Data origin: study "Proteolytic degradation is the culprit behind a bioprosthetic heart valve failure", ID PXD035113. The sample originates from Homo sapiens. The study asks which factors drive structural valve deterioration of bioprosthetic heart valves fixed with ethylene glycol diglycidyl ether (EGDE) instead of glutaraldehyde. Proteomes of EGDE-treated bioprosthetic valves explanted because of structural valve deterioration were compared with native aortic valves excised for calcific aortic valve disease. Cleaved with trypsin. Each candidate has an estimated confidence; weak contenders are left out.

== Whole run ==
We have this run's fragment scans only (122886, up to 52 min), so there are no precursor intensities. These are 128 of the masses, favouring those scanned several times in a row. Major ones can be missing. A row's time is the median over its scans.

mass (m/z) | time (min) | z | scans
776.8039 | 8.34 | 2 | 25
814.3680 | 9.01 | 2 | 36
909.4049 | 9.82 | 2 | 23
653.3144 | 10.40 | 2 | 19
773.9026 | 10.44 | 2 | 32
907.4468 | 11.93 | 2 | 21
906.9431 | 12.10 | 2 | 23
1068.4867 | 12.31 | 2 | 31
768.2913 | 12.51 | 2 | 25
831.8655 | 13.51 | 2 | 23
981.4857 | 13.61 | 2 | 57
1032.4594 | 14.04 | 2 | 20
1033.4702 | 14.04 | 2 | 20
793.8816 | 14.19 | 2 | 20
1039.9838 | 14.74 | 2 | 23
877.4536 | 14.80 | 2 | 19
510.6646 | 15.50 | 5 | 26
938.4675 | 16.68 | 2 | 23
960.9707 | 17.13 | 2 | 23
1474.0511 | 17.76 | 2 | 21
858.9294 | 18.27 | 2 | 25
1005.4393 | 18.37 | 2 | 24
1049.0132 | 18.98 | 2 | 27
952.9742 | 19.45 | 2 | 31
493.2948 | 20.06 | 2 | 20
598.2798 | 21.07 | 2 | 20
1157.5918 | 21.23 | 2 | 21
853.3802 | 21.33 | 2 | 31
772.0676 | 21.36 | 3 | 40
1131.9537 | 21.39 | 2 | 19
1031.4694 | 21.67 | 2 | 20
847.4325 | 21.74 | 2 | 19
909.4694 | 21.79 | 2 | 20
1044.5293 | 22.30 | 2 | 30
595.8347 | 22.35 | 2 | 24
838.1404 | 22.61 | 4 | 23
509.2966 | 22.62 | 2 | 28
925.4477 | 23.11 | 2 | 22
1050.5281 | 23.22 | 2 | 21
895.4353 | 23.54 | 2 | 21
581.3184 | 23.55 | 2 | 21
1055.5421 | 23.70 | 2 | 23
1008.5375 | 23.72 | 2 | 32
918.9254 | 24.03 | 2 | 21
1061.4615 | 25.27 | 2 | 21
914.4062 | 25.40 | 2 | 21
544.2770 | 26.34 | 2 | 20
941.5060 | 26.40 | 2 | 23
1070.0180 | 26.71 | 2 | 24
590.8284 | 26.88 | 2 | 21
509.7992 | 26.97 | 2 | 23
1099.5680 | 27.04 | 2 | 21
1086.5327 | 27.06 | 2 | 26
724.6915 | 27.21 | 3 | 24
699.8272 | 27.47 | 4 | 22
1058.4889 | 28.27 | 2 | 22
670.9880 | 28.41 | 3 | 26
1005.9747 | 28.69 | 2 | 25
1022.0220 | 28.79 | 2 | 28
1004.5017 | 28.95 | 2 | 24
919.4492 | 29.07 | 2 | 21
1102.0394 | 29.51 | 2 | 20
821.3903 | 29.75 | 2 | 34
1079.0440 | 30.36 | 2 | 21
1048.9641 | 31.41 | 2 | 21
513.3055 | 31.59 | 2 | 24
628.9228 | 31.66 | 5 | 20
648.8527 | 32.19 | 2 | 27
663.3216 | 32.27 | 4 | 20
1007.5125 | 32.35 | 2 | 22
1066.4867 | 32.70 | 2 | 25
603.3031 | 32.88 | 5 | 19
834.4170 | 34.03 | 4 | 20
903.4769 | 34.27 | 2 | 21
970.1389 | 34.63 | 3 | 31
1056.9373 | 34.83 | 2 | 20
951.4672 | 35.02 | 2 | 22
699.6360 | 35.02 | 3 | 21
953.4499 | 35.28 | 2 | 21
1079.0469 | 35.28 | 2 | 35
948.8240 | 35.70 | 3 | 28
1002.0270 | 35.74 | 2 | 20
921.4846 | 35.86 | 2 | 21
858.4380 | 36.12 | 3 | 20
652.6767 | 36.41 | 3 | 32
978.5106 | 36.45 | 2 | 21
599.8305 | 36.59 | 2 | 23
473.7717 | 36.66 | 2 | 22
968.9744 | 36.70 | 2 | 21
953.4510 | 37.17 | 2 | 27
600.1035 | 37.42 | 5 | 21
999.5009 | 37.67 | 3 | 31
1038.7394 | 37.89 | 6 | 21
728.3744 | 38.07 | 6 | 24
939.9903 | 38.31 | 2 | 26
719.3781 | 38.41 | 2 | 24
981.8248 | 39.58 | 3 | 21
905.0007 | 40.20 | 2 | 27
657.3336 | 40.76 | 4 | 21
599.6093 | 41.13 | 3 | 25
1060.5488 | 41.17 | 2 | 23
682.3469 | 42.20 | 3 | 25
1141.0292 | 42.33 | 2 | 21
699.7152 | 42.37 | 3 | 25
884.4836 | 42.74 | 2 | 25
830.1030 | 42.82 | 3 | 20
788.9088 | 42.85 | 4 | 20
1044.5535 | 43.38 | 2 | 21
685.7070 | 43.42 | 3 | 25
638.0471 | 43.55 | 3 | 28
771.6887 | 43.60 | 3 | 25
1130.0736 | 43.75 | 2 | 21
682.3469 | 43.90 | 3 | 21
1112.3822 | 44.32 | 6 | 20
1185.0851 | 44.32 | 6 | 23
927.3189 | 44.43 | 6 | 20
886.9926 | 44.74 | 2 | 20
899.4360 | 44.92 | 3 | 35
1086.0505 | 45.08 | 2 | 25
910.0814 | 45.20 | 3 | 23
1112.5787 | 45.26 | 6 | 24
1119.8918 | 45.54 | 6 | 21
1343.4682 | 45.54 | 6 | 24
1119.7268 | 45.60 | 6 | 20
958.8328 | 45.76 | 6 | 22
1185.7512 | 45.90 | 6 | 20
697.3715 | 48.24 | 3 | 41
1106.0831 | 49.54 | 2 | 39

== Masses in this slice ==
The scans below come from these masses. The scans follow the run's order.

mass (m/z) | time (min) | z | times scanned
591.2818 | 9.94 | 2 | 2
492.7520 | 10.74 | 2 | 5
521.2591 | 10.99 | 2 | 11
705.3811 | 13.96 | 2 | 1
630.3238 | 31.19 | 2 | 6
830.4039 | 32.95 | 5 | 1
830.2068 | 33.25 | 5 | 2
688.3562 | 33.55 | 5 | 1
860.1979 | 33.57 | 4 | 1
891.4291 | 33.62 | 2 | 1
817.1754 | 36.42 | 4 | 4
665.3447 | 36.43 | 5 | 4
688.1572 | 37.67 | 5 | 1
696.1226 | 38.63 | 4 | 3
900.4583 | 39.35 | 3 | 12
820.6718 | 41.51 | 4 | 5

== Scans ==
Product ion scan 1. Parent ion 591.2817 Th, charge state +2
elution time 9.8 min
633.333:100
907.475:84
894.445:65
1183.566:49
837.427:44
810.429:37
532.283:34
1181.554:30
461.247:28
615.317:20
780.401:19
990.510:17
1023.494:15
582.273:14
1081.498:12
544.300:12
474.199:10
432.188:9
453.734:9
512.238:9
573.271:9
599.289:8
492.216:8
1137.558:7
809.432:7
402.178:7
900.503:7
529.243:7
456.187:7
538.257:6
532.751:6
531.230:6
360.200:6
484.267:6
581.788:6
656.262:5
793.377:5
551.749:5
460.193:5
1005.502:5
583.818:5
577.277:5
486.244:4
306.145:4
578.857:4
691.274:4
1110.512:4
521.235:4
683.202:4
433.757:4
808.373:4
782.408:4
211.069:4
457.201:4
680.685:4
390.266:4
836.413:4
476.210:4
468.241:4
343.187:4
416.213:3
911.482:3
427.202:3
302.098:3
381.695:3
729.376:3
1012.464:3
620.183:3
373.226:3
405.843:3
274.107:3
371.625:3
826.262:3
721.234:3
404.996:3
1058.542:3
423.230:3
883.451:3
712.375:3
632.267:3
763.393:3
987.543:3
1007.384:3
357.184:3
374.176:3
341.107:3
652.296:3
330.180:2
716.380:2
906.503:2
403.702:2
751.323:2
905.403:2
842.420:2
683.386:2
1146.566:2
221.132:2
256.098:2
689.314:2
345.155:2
Assignment: ASEGGFTATGQR (confidence 99%)
Fragment matches: 360.200 is y3 | 461.247 is y4 | 532.283 is y5 | 633.333 is y6 | 780.401 is y7 | 837.427 is y8 | 894.445 is y9 | 1023.494 is y10 | 1110.512 is y11 | 615.317 is y6-H2O | 381.695 is y7-H2O++ | 632.267 is b7-H2O | 582.273 is parent-H2O++ | 1181.554 is parent | 306.145 is GFT internal

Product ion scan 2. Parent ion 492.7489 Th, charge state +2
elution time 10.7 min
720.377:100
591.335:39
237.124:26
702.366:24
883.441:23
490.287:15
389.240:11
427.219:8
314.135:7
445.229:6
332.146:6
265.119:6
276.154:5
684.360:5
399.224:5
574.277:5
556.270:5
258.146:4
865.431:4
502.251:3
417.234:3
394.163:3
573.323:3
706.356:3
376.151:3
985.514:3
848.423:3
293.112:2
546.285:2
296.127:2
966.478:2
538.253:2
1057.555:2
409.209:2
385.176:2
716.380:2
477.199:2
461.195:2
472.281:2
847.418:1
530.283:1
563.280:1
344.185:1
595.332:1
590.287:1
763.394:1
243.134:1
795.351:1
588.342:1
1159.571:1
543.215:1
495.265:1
Assignment: TYETTLEK (confidence 99%)
Fragment matches: 276.154 is y2 | 389.240 is y3 | 490.287 is y4 | 591.335 is y5 | 720.377 is y6 | 883.441 is y7 | 265.119 is b2 | 394.163 is b3 | 258.146 is y2-H2O | 472.281 is y4-H2O | 573.323 is y5-H2O | 702.366 is y6-H2O | 865.431 is y7-H2O | 376.151 is b3-H2O | 477.199 is b4-H2O | 237.124 is a2 | 243.134 is LE internal | 293.112 is YE internal | 314.135 is ETT-H2O internal | 332.146 is ETT internal | 445.229 is ETTL internal

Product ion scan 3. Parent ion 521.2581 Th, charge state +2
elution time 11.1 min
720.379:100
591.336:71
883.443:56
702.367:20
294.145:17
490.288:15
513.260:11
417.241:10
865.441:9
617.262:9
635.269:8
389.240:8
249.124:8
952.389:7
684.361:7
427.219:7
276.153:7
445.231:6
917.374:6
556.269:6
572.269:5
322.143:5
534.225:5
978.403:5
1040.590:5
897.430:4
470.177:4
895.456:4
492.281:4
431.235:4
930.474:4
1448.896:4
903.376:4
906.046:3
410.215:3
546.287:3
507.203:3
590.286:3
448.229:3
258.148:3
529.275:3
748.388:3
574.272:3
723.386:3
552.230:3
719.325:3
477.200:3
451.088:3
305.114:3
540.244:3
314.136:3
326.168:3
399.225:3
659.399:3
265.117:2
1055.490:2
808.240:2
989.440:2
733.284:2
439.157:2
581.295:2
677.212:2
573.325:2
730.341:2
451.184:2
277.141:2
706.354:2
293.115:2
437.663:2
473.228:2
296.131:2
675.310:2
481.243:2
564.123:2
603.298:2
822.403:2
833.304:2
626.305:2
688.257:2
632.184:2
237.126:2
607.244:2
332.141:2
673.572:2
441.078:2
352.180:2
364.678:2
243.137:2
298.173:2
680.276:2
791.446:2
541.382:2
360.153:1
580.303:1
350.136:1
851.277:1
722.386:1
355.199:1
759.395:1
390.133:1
Against scan 2, the neutral mass is about 57.02 Da heavier. The peaks in common include scan 2's y2, y3, y4, y5, y6 and y7. Moved by the same mass: that scan's b2 to 322.143, b3 to 451.184.
Assignment: [Carbamidomethyl]-TYETTLEK (confidence 85%)
Fragment matches: 276.153 is y2 | 389.240 is y3 | 490.288 is y4 | 591.336 is y5 | 720.379 is y6 | 883.443 is y7 | 322.143 is b2 | 451.184 is b3 | 552.230 is b4 | 258.148 is y2-H2O | 573.325 is y5-H2O | 702.367 is y6-H2O | 352.180 is y6-NH3++ | 534.225 is b4-H2O | 635.269 is b5-H2O | 294.145 is a2 | 265.117 is YE-CO internal | 293.115 is YE internal | 445.231 is ETTL internal

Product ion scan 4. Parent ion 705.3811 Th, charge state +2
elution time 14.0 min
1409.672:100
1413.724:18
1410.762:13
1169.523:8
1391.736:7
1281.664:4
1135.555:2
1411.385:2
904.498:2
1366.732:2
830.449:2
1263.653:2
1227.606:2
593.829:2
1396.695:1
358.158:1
Assignment: TRFISLGEAC[Carbamidomethyl]KK (confidence 90%)
Fragment matches: 904.498 is b8 | 1135.555 is b10 | 1263.653 is b11

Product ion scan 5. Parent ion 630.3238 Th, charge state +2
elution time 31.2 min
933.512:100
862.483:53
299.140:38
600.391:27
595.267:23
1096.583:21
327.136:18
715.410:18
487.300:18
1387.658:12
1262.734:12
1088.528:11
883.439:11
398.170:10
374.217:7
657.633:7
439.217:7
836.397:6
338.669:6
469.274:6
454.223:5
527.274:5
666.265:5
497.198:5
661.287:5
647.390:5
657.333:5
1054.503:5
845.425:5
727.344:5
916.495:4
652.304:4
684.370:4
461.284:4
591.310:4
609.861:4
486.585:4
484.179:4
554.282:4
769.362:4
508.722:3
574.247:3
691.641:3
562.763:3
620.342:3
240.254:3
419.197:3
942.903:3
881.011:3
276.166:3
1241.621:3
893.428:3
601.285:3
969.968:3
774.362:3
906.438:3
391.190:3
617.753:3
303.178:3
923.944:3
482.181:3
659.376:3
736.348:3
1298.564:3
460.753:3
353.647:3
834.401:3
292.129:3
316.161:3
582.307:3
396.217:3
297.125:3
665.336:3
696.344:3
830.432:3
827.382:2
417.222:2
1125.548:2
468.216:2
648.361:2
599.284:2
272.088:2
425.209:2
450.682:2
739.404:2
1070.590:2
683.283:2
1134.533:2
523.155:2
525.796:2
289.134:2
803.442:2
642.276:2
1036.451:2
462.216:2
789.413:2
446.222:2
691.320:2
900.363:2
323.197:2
Assignment: YYAFDLIAQR (confidence 99%)
Fragment matches: 303.178 is y2 | 374.217 is y3 | 487.300 is y4 | 600.391 is y5 | 715.410 is y6 | 862.483 is y7 | 933.512 is y8 | 1096.583 is y9 | 327.136 is b2 | 398.170 is b3 | 916.495 is y8-NH3 | 299.140 is a2

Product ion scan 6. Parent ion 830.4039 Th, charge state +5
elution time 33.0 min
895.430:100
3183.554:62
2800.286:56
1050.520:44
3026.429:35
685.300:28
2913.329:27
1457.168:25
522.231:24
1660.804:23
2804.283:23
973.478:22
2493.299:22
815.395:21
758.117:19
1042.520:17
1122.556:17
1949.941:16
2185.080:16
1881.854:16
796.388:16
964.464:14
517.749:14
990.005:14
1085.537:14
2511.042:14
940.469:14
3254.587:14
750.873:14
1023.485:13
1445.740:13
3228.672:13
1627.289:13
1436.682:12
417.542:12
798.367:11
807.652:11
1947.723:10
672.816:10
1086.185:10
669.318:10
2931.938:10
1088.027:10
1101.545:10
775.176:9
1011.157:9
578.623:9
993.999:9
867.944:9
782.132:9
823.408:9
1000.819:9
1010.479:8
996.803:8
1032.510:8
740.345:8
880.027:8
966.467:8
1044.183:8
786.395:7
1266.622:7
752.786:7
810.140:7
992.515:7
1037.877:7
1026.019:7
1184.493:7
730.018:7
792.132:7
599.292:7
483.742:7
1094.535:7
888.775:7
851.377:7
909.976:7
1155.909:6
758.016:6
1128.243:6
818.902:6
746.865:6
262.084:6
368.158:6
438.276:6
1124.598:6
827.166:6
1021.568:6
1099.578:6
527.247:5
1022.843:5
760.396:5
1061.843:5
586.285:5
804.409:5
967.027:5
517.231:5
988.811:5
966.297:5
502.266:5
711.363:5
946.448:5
Assignment: LRGEQMASYFGHSVAVTDVNGDGRHDLLVGAPLYMESR (confidence 90%)
Fragment matches: 522.231 is y4 | 685.300 is y5 | 798.367 is y6 | 895.430 is y7 | 966.467 is y8 | 483.742 is y8++ | 1023.485 is y9 | 1122.556 is y10 | 1050.520 is y19++ | 786.395 is b7 | 578.623 is b16+++ | 1949.941 is b18 | 2800.286 is b26 | 2913.329 is b27 | 1457.168 is b27++ | 3026.429 is b28 | 1042.520 is b29+++ | 1627.289 is b31++ | 1445.740 is y13-H2O | 1101.545 is b21-H2O++ | 368.158 is YFG internal

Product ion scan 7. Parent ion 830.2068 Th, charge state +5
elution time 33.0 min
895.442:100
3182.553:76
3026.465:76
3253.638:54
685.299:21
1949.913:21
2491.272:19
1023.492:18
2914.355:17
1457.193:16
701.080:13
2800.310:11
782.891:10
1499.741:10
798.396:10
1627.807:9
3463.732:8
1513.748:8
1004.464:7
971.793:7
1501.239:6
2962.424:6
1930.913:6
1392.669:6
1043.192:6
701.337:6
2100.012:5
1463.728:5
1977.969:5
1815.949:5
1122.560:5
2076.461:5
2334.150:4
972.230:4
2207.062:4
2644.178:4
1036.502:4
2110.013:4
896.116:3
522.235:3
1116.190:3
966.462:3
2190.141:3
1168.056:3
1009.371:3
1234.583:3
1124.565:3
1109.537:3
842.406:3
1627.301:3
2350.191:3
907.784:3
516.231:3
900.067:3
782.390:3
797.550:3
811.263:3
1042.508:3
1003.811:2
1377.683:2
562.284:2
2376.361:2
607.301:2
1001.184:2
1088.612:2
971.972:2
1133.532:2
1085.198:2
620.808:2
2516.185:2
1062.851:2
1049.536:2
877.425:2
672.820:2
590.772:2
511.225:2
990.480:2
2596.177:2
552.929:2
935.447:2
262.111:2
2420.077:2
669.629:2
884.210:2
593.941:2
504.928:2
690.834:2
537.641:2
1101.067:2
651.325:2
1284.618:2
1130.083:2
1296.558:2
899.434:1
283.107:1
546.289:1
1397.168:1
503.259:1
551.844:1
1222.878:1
Assignment: LRGEQM[Oxidation]ASYFGHSVAVTDVN[Ammonia-loss]GDGRHDLLVGAPLYMESR (confidence 25%)
Fragment matches: 522.235 is y4 | 685.299 is y5 | 798.396 is y6 | 895.442 is y7 | 966.462 is y8 | 1023.492 is y9 | 1122.560 is y10 | 1463.728 is y13 | 1284.618 is y24++ | 1377.683 is y26++ | 877.425 is y7-H2O | 1930.913 is y36-NH3++ | 1977.969 is b37-H2O++

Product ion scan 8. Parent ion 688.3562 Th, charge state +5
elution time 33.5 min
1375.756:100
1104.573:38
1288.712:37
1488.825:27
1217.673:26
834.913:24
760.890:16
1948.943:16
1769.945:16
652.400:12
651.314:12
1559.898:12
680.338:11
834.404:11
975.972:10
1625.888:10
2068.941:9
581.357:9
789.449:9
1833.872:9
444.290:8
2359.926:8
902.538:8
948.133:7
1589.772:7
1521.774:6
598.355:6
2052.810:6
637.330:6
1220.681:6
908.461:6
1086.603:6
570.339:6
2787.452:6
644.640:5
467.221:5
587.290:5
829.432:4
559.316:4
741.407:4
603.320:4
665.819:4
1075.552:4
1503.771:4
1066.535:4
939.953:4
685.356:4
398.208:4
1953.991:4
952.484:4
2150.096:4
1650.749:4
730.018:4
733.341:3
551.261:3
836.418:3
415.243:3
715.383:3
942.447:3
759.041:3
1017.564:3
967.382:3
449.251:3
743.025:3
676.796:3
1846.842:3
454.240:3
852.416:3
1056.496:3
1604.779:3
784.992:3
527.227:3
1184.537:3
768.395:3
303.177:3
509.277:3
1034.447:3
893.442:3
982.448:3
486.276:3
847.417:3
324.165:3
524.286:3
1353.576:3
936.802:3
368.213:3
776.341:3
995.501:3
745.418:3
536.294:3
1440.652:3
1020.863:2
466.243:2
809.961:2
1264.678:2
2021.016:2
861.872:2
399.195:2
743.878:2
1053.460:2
Assignment: KVADALTNAVAHVDDM[Oxidation]PNALSALSDLHAHK[Formyl]LR (confidence 35%)
Fragment matches: 444.290 is y3 | 581.357 is y4 | 652.400 is y5 | 789.449 is y6 | 902.538 is y7 | 1017.564 is y8 | 509.277 is y8++ | 1104.573 is y9 | 1217.673 is y10 | 1288.712 is y11 | 1375.756 is y12 | 1488.825 is y13 | 598.355 is b6 | 760.890 is b15++ | 834.404 is b16++ | 939.953 is b18++ | 2150.096 is b21 | 1075.552 is b21++ | 1503.771 is b15-NH3 | 1650.749 is b16-NH3 | 1066.535 is b21-H2O++

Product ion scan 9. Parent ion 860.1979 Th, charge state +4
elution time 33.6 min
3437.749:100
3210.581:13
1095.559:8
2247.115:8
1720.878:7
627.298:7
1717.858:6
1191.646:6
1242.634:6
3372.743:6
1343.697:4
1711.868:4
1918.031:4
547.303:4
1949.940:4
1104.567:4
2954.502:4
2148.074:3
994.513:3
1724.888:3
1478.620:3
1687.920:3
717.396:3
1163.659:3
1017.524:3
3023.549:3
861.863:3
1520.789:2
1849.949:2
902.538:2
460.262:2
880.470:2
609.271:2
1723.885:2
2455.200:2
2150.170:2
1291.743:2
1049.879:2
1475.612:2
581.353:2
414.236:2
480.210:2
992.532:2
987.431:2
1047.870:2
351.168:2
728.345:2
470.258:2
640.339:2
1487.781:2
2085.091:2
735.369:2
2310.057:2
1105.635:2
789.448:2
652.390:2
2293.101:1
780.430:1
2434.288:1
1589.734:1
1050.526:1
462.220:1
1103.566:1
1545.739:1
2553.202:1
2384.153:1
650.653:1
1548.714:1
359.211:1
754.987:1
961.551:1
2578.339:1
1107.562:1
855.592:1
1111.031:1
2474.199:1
Assignment: KVADALTNAVAHVDDM[Oxidation]PNALSALSDLHAHK[Formyl]LR (confidence 35%)
Fragment matches: 581.353 is y4 | 652.390 is y5 | 789.448 is y6 | 902.538 is y7 | 780.430 is y14++ | 1918.031 is y17 | 2148.074 is y19 | 2247.115 is y20 | 2384.153 is y21 | 2455.200 is y22 | 3210.581 is y30 | 414.236 is b4 | 1191.646 is b12 | 1520.789 is b15 | 1949.940 is b19 | 650.653 is b19+++ | 1111.031 is b22++ | 1163.659 is a12 | 3437.749 is parent

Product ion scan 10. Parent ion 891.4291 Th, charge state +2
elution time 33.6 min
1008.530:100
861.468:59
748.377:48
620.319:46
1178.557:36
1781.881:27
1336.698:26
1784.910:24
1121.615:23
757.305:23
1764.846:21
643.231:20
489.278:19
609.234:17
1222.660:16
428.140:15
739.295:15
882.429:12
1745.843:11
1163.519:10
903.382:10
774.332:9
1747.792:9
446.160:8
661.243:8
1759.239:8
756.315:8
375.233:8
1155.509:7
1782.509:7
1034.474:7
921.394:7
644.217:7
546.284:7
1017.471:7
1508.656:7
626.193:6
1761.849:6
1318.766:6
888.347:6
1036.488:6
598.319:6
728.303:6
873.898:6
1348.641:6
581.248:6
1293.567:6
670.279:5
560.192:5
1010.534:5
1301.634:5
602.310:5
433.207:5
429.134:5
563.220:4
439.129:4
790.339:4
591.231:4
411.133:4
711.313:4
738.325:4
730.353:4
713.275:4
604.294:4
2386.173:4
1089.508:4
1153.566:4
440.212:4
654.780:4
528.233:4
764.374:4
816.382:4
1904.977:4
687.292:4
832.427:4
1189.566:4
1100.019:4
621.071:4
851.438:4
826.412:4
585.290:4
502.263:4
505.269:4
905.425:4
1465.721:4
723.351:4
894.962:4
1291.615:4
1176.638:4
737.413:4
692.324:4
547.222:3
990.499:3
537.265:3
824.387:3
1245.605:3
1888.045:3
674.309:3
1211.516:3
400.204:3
Assignment: unidentified

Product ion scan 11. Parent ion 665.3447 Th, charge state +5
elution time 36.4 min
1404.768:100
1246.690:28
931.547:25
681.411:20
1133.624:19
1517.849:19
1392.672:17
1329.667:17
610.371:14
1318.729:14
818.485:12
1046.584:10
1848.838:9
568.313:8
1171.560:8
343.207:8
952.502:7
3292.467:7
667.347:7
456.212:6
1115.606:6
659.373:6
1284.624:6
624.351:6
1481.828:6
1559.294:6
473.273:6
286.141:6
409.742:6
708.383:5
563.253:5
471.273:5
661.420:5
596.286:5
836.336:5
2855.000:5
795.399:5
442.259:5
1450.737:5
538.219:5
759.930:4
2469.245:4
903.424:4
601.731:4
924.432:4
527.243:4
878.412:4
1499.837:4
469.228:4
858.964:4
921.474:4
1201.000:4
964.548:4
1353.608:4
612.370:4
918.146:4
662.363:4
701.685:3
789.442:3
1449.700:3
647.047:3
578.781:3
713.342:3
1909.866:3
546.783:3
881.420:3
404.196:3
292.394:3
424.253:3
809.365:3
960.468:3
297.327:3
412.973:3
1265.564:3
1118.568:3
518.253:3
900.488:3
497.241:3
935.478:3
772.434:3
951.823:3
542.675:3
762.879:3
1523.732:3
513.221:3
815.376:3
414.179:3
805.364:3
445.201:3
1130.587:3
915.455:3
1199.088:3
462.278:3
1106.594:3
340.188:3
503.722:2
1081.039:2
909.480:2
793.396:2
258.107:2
Assignment: VADALTNAVAHVDDMPNALSALSDLHAH[Carbamidomethyl]KLR (confidence 45%); VADALTNAVAHVDDMPNALSALSDLHAHK[Carbamidomethyl]LR (confidence 25%)
Fragment matches for the leading candidate: 610.371 is y4 | 681.411 is y5 | 818.485 is y6 | 409.742 is y6++ | 931.547 is y7 | 1046.584 is y8 | 1133.624 is y9 | 1246.690 is y10 | 659.373 is y11++ | 1404.768 is y12 | 1517.849 is y13 | 568.313 is y15+++ | 900.488 is y16++ | 1081.039 is y19++ | 1130.587 is y20++ | 1199.088 is y21++ | 918.146 is y25+++ | 951.823 is y26+++ | 286.141 is b3 | 1392.672 is b14 | 1523.732 is b15 | 903.424 is b18++ | 881.420 is b26+++ | 1115.606 is y9-H2O | 1499.837 is y13-H2O | 667.347 is b7-H2O | 909.480 is b10-NH3 | 258.107 is ADA internal | 414.179 is MPNA internal

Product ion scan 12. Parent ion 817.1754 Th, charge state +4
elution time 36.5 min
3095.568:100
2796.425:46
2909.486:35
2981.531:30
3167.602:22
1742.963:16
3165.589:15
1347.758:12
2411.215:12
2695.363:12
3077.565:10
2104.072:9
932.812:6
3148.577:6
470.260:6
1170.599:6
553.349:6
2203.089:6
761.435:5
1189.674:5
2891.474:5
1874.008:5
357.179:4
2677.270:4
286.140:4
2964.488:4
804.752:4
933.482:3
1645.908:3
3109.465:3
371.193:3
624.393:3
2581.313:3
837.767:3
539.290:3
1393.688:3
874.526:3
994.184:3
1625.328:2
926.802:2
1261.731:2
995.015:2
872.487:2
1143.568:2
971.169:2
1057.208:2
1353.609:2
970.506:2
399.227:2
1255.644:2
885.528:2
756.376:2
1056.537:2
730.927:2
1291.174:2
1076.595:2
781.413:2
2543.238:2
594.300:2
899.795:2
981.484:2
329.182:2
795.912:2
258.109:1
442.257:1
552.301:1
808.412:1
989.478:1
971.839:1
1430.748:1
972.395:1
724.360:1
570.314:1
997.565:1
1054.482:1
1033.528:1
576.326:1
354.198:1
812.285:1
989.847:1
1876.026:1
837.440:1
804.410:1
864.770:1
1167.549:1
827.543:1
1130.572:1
Assignment: VADALTNAVAHVDDMPNALSALSDLHAHKLR (confidence 99%)
Fragment matches: 553.349 is y4 | 624.393 is y5 | 874.526 is y7 | 1076.595 is y9 | 1189.674 is y10 | 1347.758 is y12 | 730.927 is y13++ | 1645.908 is y15 | 1742.963 is y16 | 1874.008 is y17 | 995.015 is y18++ | 2104.072 is y19 | 2203.089 is y20 | 1170.599 is y21++ | 2411.215 is y22 | 804.410 is y22+++ | 1255.644 is y23++ | 837.440 is y23+++ | 2581.313 is y24 | 1291.174 is y24++ | 2695.363 is y25 | 2796.425 is y26 | 932.812 is y26+++ | 2909.486 is y27 | 970.506 is y27+++ | 994.184 is y28+++ | 3095.568 is y29 | 286.140 is b3 | 357.179 is b4 | 470.260 is b5 | 756.376 is b8 | 2891.474 is y27-H2O | 3077.565 is y29-H2O | 3148.577 is y30-H2O | 329.182 is a4 | 258.109 is ADA internal | 371.193 is ADAL internal | 837.767 is y23+++ isotope

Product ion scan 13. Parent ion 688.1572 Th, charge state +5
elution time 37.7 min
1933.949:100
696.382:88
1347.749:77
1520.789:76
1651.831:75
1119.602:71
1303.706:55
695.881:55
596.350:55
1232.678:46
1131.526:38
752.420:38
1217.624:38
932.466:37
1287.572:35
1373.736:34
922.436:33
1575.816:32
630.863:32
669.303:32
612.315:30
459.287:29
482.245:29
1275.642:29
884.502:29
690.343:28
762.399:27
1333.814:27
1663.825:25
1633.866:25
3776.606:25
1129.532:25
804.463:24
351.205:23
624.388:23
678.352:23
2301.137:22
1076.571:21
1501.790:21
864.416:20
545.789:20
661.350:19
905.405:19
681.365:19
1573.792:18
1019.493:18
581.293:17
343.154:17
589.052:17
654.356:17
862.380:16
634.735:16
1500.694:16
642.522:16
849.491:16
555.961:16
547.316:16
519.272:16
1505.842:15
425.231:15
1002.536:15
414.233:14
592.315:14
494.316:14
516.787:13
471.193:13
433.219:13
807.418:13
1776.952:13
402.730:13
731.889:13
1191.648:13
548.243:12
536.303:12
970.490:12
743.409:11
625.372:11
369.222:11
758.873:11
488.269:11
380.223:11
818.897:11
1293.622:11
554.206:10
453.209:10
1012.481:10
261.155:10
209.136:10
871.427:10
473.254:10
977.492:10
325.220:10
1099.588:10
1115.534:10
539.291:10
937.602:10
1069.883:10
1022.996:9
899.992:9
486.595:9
Assignment: no reliable match

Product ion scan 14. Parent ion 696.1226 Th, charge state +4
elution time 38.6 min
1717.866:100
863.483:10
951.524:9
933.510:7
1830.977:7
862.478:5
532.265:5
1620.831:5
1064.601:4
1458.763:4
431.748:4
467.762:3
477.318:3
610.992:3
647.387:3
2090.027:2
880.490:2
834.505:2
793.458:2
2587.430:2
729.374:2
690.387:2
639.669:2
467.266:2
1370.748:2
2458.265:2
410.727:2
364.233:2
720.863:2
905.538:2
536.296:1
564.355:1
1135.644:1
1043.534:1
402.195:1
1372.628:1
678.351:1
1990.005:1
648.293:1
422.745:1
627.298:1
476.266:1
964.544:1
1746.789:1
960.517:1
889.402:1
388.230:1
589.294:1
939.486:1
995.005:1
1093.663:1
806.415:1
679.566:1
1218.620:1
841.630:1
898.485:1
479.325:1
Assignment: IHLISTQSAIPYALRVELEDWNGR (confidence 90%)
Fragment matches: 532.265 is y4 | 889.402 is y7 | 729.374 is y12++ | 1620.831 is y13 | 1717.866 is y14 | 1830.977 is y15 | 610.992 is y15+++ | 995.005 is y17++ | 364.233 is b3 | 477.318 is b4 | 564.355 is b5 | 793.458 is b7 | 880.490 is b8 | 951.524 is b9 | 476.266 is b9++ | 1064.601 is b10 | 720.863 is y12-NH3++ | 647.387 is b6-H2O | 388.230 is b7-H2O++ | 862.478 is b8-H2O | 431.748 is b8-H2O++ | 933.510 is b9-H2O | 467.266 is b9-H2O++ | 467.762 is b9-NH3++

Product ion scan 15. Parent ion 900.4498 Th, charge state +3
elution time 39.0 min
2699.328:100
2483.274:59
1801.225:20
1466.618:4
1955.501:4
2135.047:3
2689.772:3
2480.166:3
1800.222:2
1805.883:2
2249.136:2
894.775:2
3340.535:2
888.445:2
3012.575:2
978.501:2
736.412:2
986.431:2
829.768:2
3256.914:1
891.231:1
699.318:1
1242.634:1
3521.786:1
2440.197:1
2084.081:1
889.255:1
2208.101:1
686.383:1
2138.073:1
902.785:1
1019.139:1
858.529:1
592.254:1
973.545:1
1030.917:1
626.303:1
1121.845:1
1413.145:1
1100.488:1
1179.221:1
Assignment: TDPHLC[Carbamidomethyl]DFLETHFLDEEVKLIK (confidence 90%)
Fragment matches: 858.529 is y7 | 973.545 is y8 | 736.412 is y12++ | 2249.136 is y18 | 2483.274 is y20 | 1466.618 is b12 | 2440.197 is b20 | 894.775 is parent-NH3+++ | 2699.328 is parent

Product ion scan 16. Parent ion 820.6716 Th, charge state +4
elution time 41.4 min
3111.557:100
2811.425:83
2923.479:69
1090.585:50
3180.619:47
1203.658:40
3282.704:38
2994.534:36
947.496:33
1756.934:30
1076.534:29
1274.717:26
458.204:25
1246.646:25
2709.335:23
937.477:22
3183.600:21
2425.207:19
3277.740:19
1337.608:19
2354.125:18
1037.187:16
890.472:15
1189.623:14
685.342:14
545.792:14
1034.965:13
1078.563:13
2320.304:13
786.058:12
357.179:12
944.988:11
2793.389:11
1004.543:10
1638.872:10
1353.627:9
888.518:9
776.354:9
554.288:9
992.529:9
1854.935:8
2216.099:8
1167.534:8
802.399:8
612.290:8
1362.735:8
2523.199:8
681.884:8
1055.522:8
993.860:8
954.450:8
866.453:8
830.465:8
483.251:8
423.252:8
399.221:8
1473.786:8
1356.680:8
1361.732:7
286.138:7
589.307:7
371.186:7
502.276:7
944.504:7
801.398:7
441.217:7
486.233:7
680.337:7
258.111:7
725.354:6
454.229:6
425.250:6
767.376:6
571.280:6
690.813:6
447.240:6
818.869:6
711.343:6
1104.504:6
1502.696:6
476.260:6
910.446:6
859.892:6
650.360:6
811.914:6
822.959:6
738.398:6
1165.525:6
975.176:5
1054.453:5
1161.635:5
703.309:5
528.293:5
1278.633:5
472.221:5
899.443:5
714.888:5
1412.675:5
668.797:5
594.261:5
Assignment: no confident match

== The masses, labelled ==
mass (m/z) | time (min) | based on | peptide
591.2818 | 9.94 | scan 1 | ASEGGFTATGQR
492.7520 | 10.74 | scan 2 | TYETTLEK
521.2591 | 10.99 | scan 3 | [Carbamidomethyl]-TYETTLEK
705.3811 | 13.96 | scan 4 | TRFISLGEAC[Carbamidomethyl]KK
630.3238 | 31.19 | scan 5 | YYAFDLIAQR
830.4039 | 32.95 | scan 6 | LRGEQMASYFGHSVAVTDVNGDGRHDLLVGAPLYMESR
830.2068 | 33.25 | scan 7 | LRGEQM[Oxidation]ASYFGHSVAVTDVN[Ammonia-loss]GDGRHDLLVGAPLYMESR (only a guess)
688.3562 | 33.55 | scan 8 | KVADALTNAVAHVDDM[Oxidation]PNALSALSDLHAHK[Formyl]LR (only a guess)
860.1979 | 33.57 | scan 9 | KVADALTNAVAHVDDM[Oxidation]PNALSALSDLHAHK[Formyl]LR (only a guess)
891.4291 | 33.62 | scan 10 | no label
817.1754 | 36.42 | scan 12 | VADALTNAVAHVDDMPNALSALSDLHAHKLR
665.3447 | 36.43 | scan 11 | VADALTNAVAHVDDMPNALSALSDLHAH[Carbamidomethyl]KLR (only a guess)
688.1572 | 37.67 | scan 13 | no label
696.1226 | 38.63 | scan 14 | IHLISTQSAIPYALRVELEDWNGR
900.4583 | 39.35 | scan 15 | TDPHLC[Carbamidomethyl]DFLETHFLDEEVKLIK
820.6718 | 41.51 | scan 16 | no label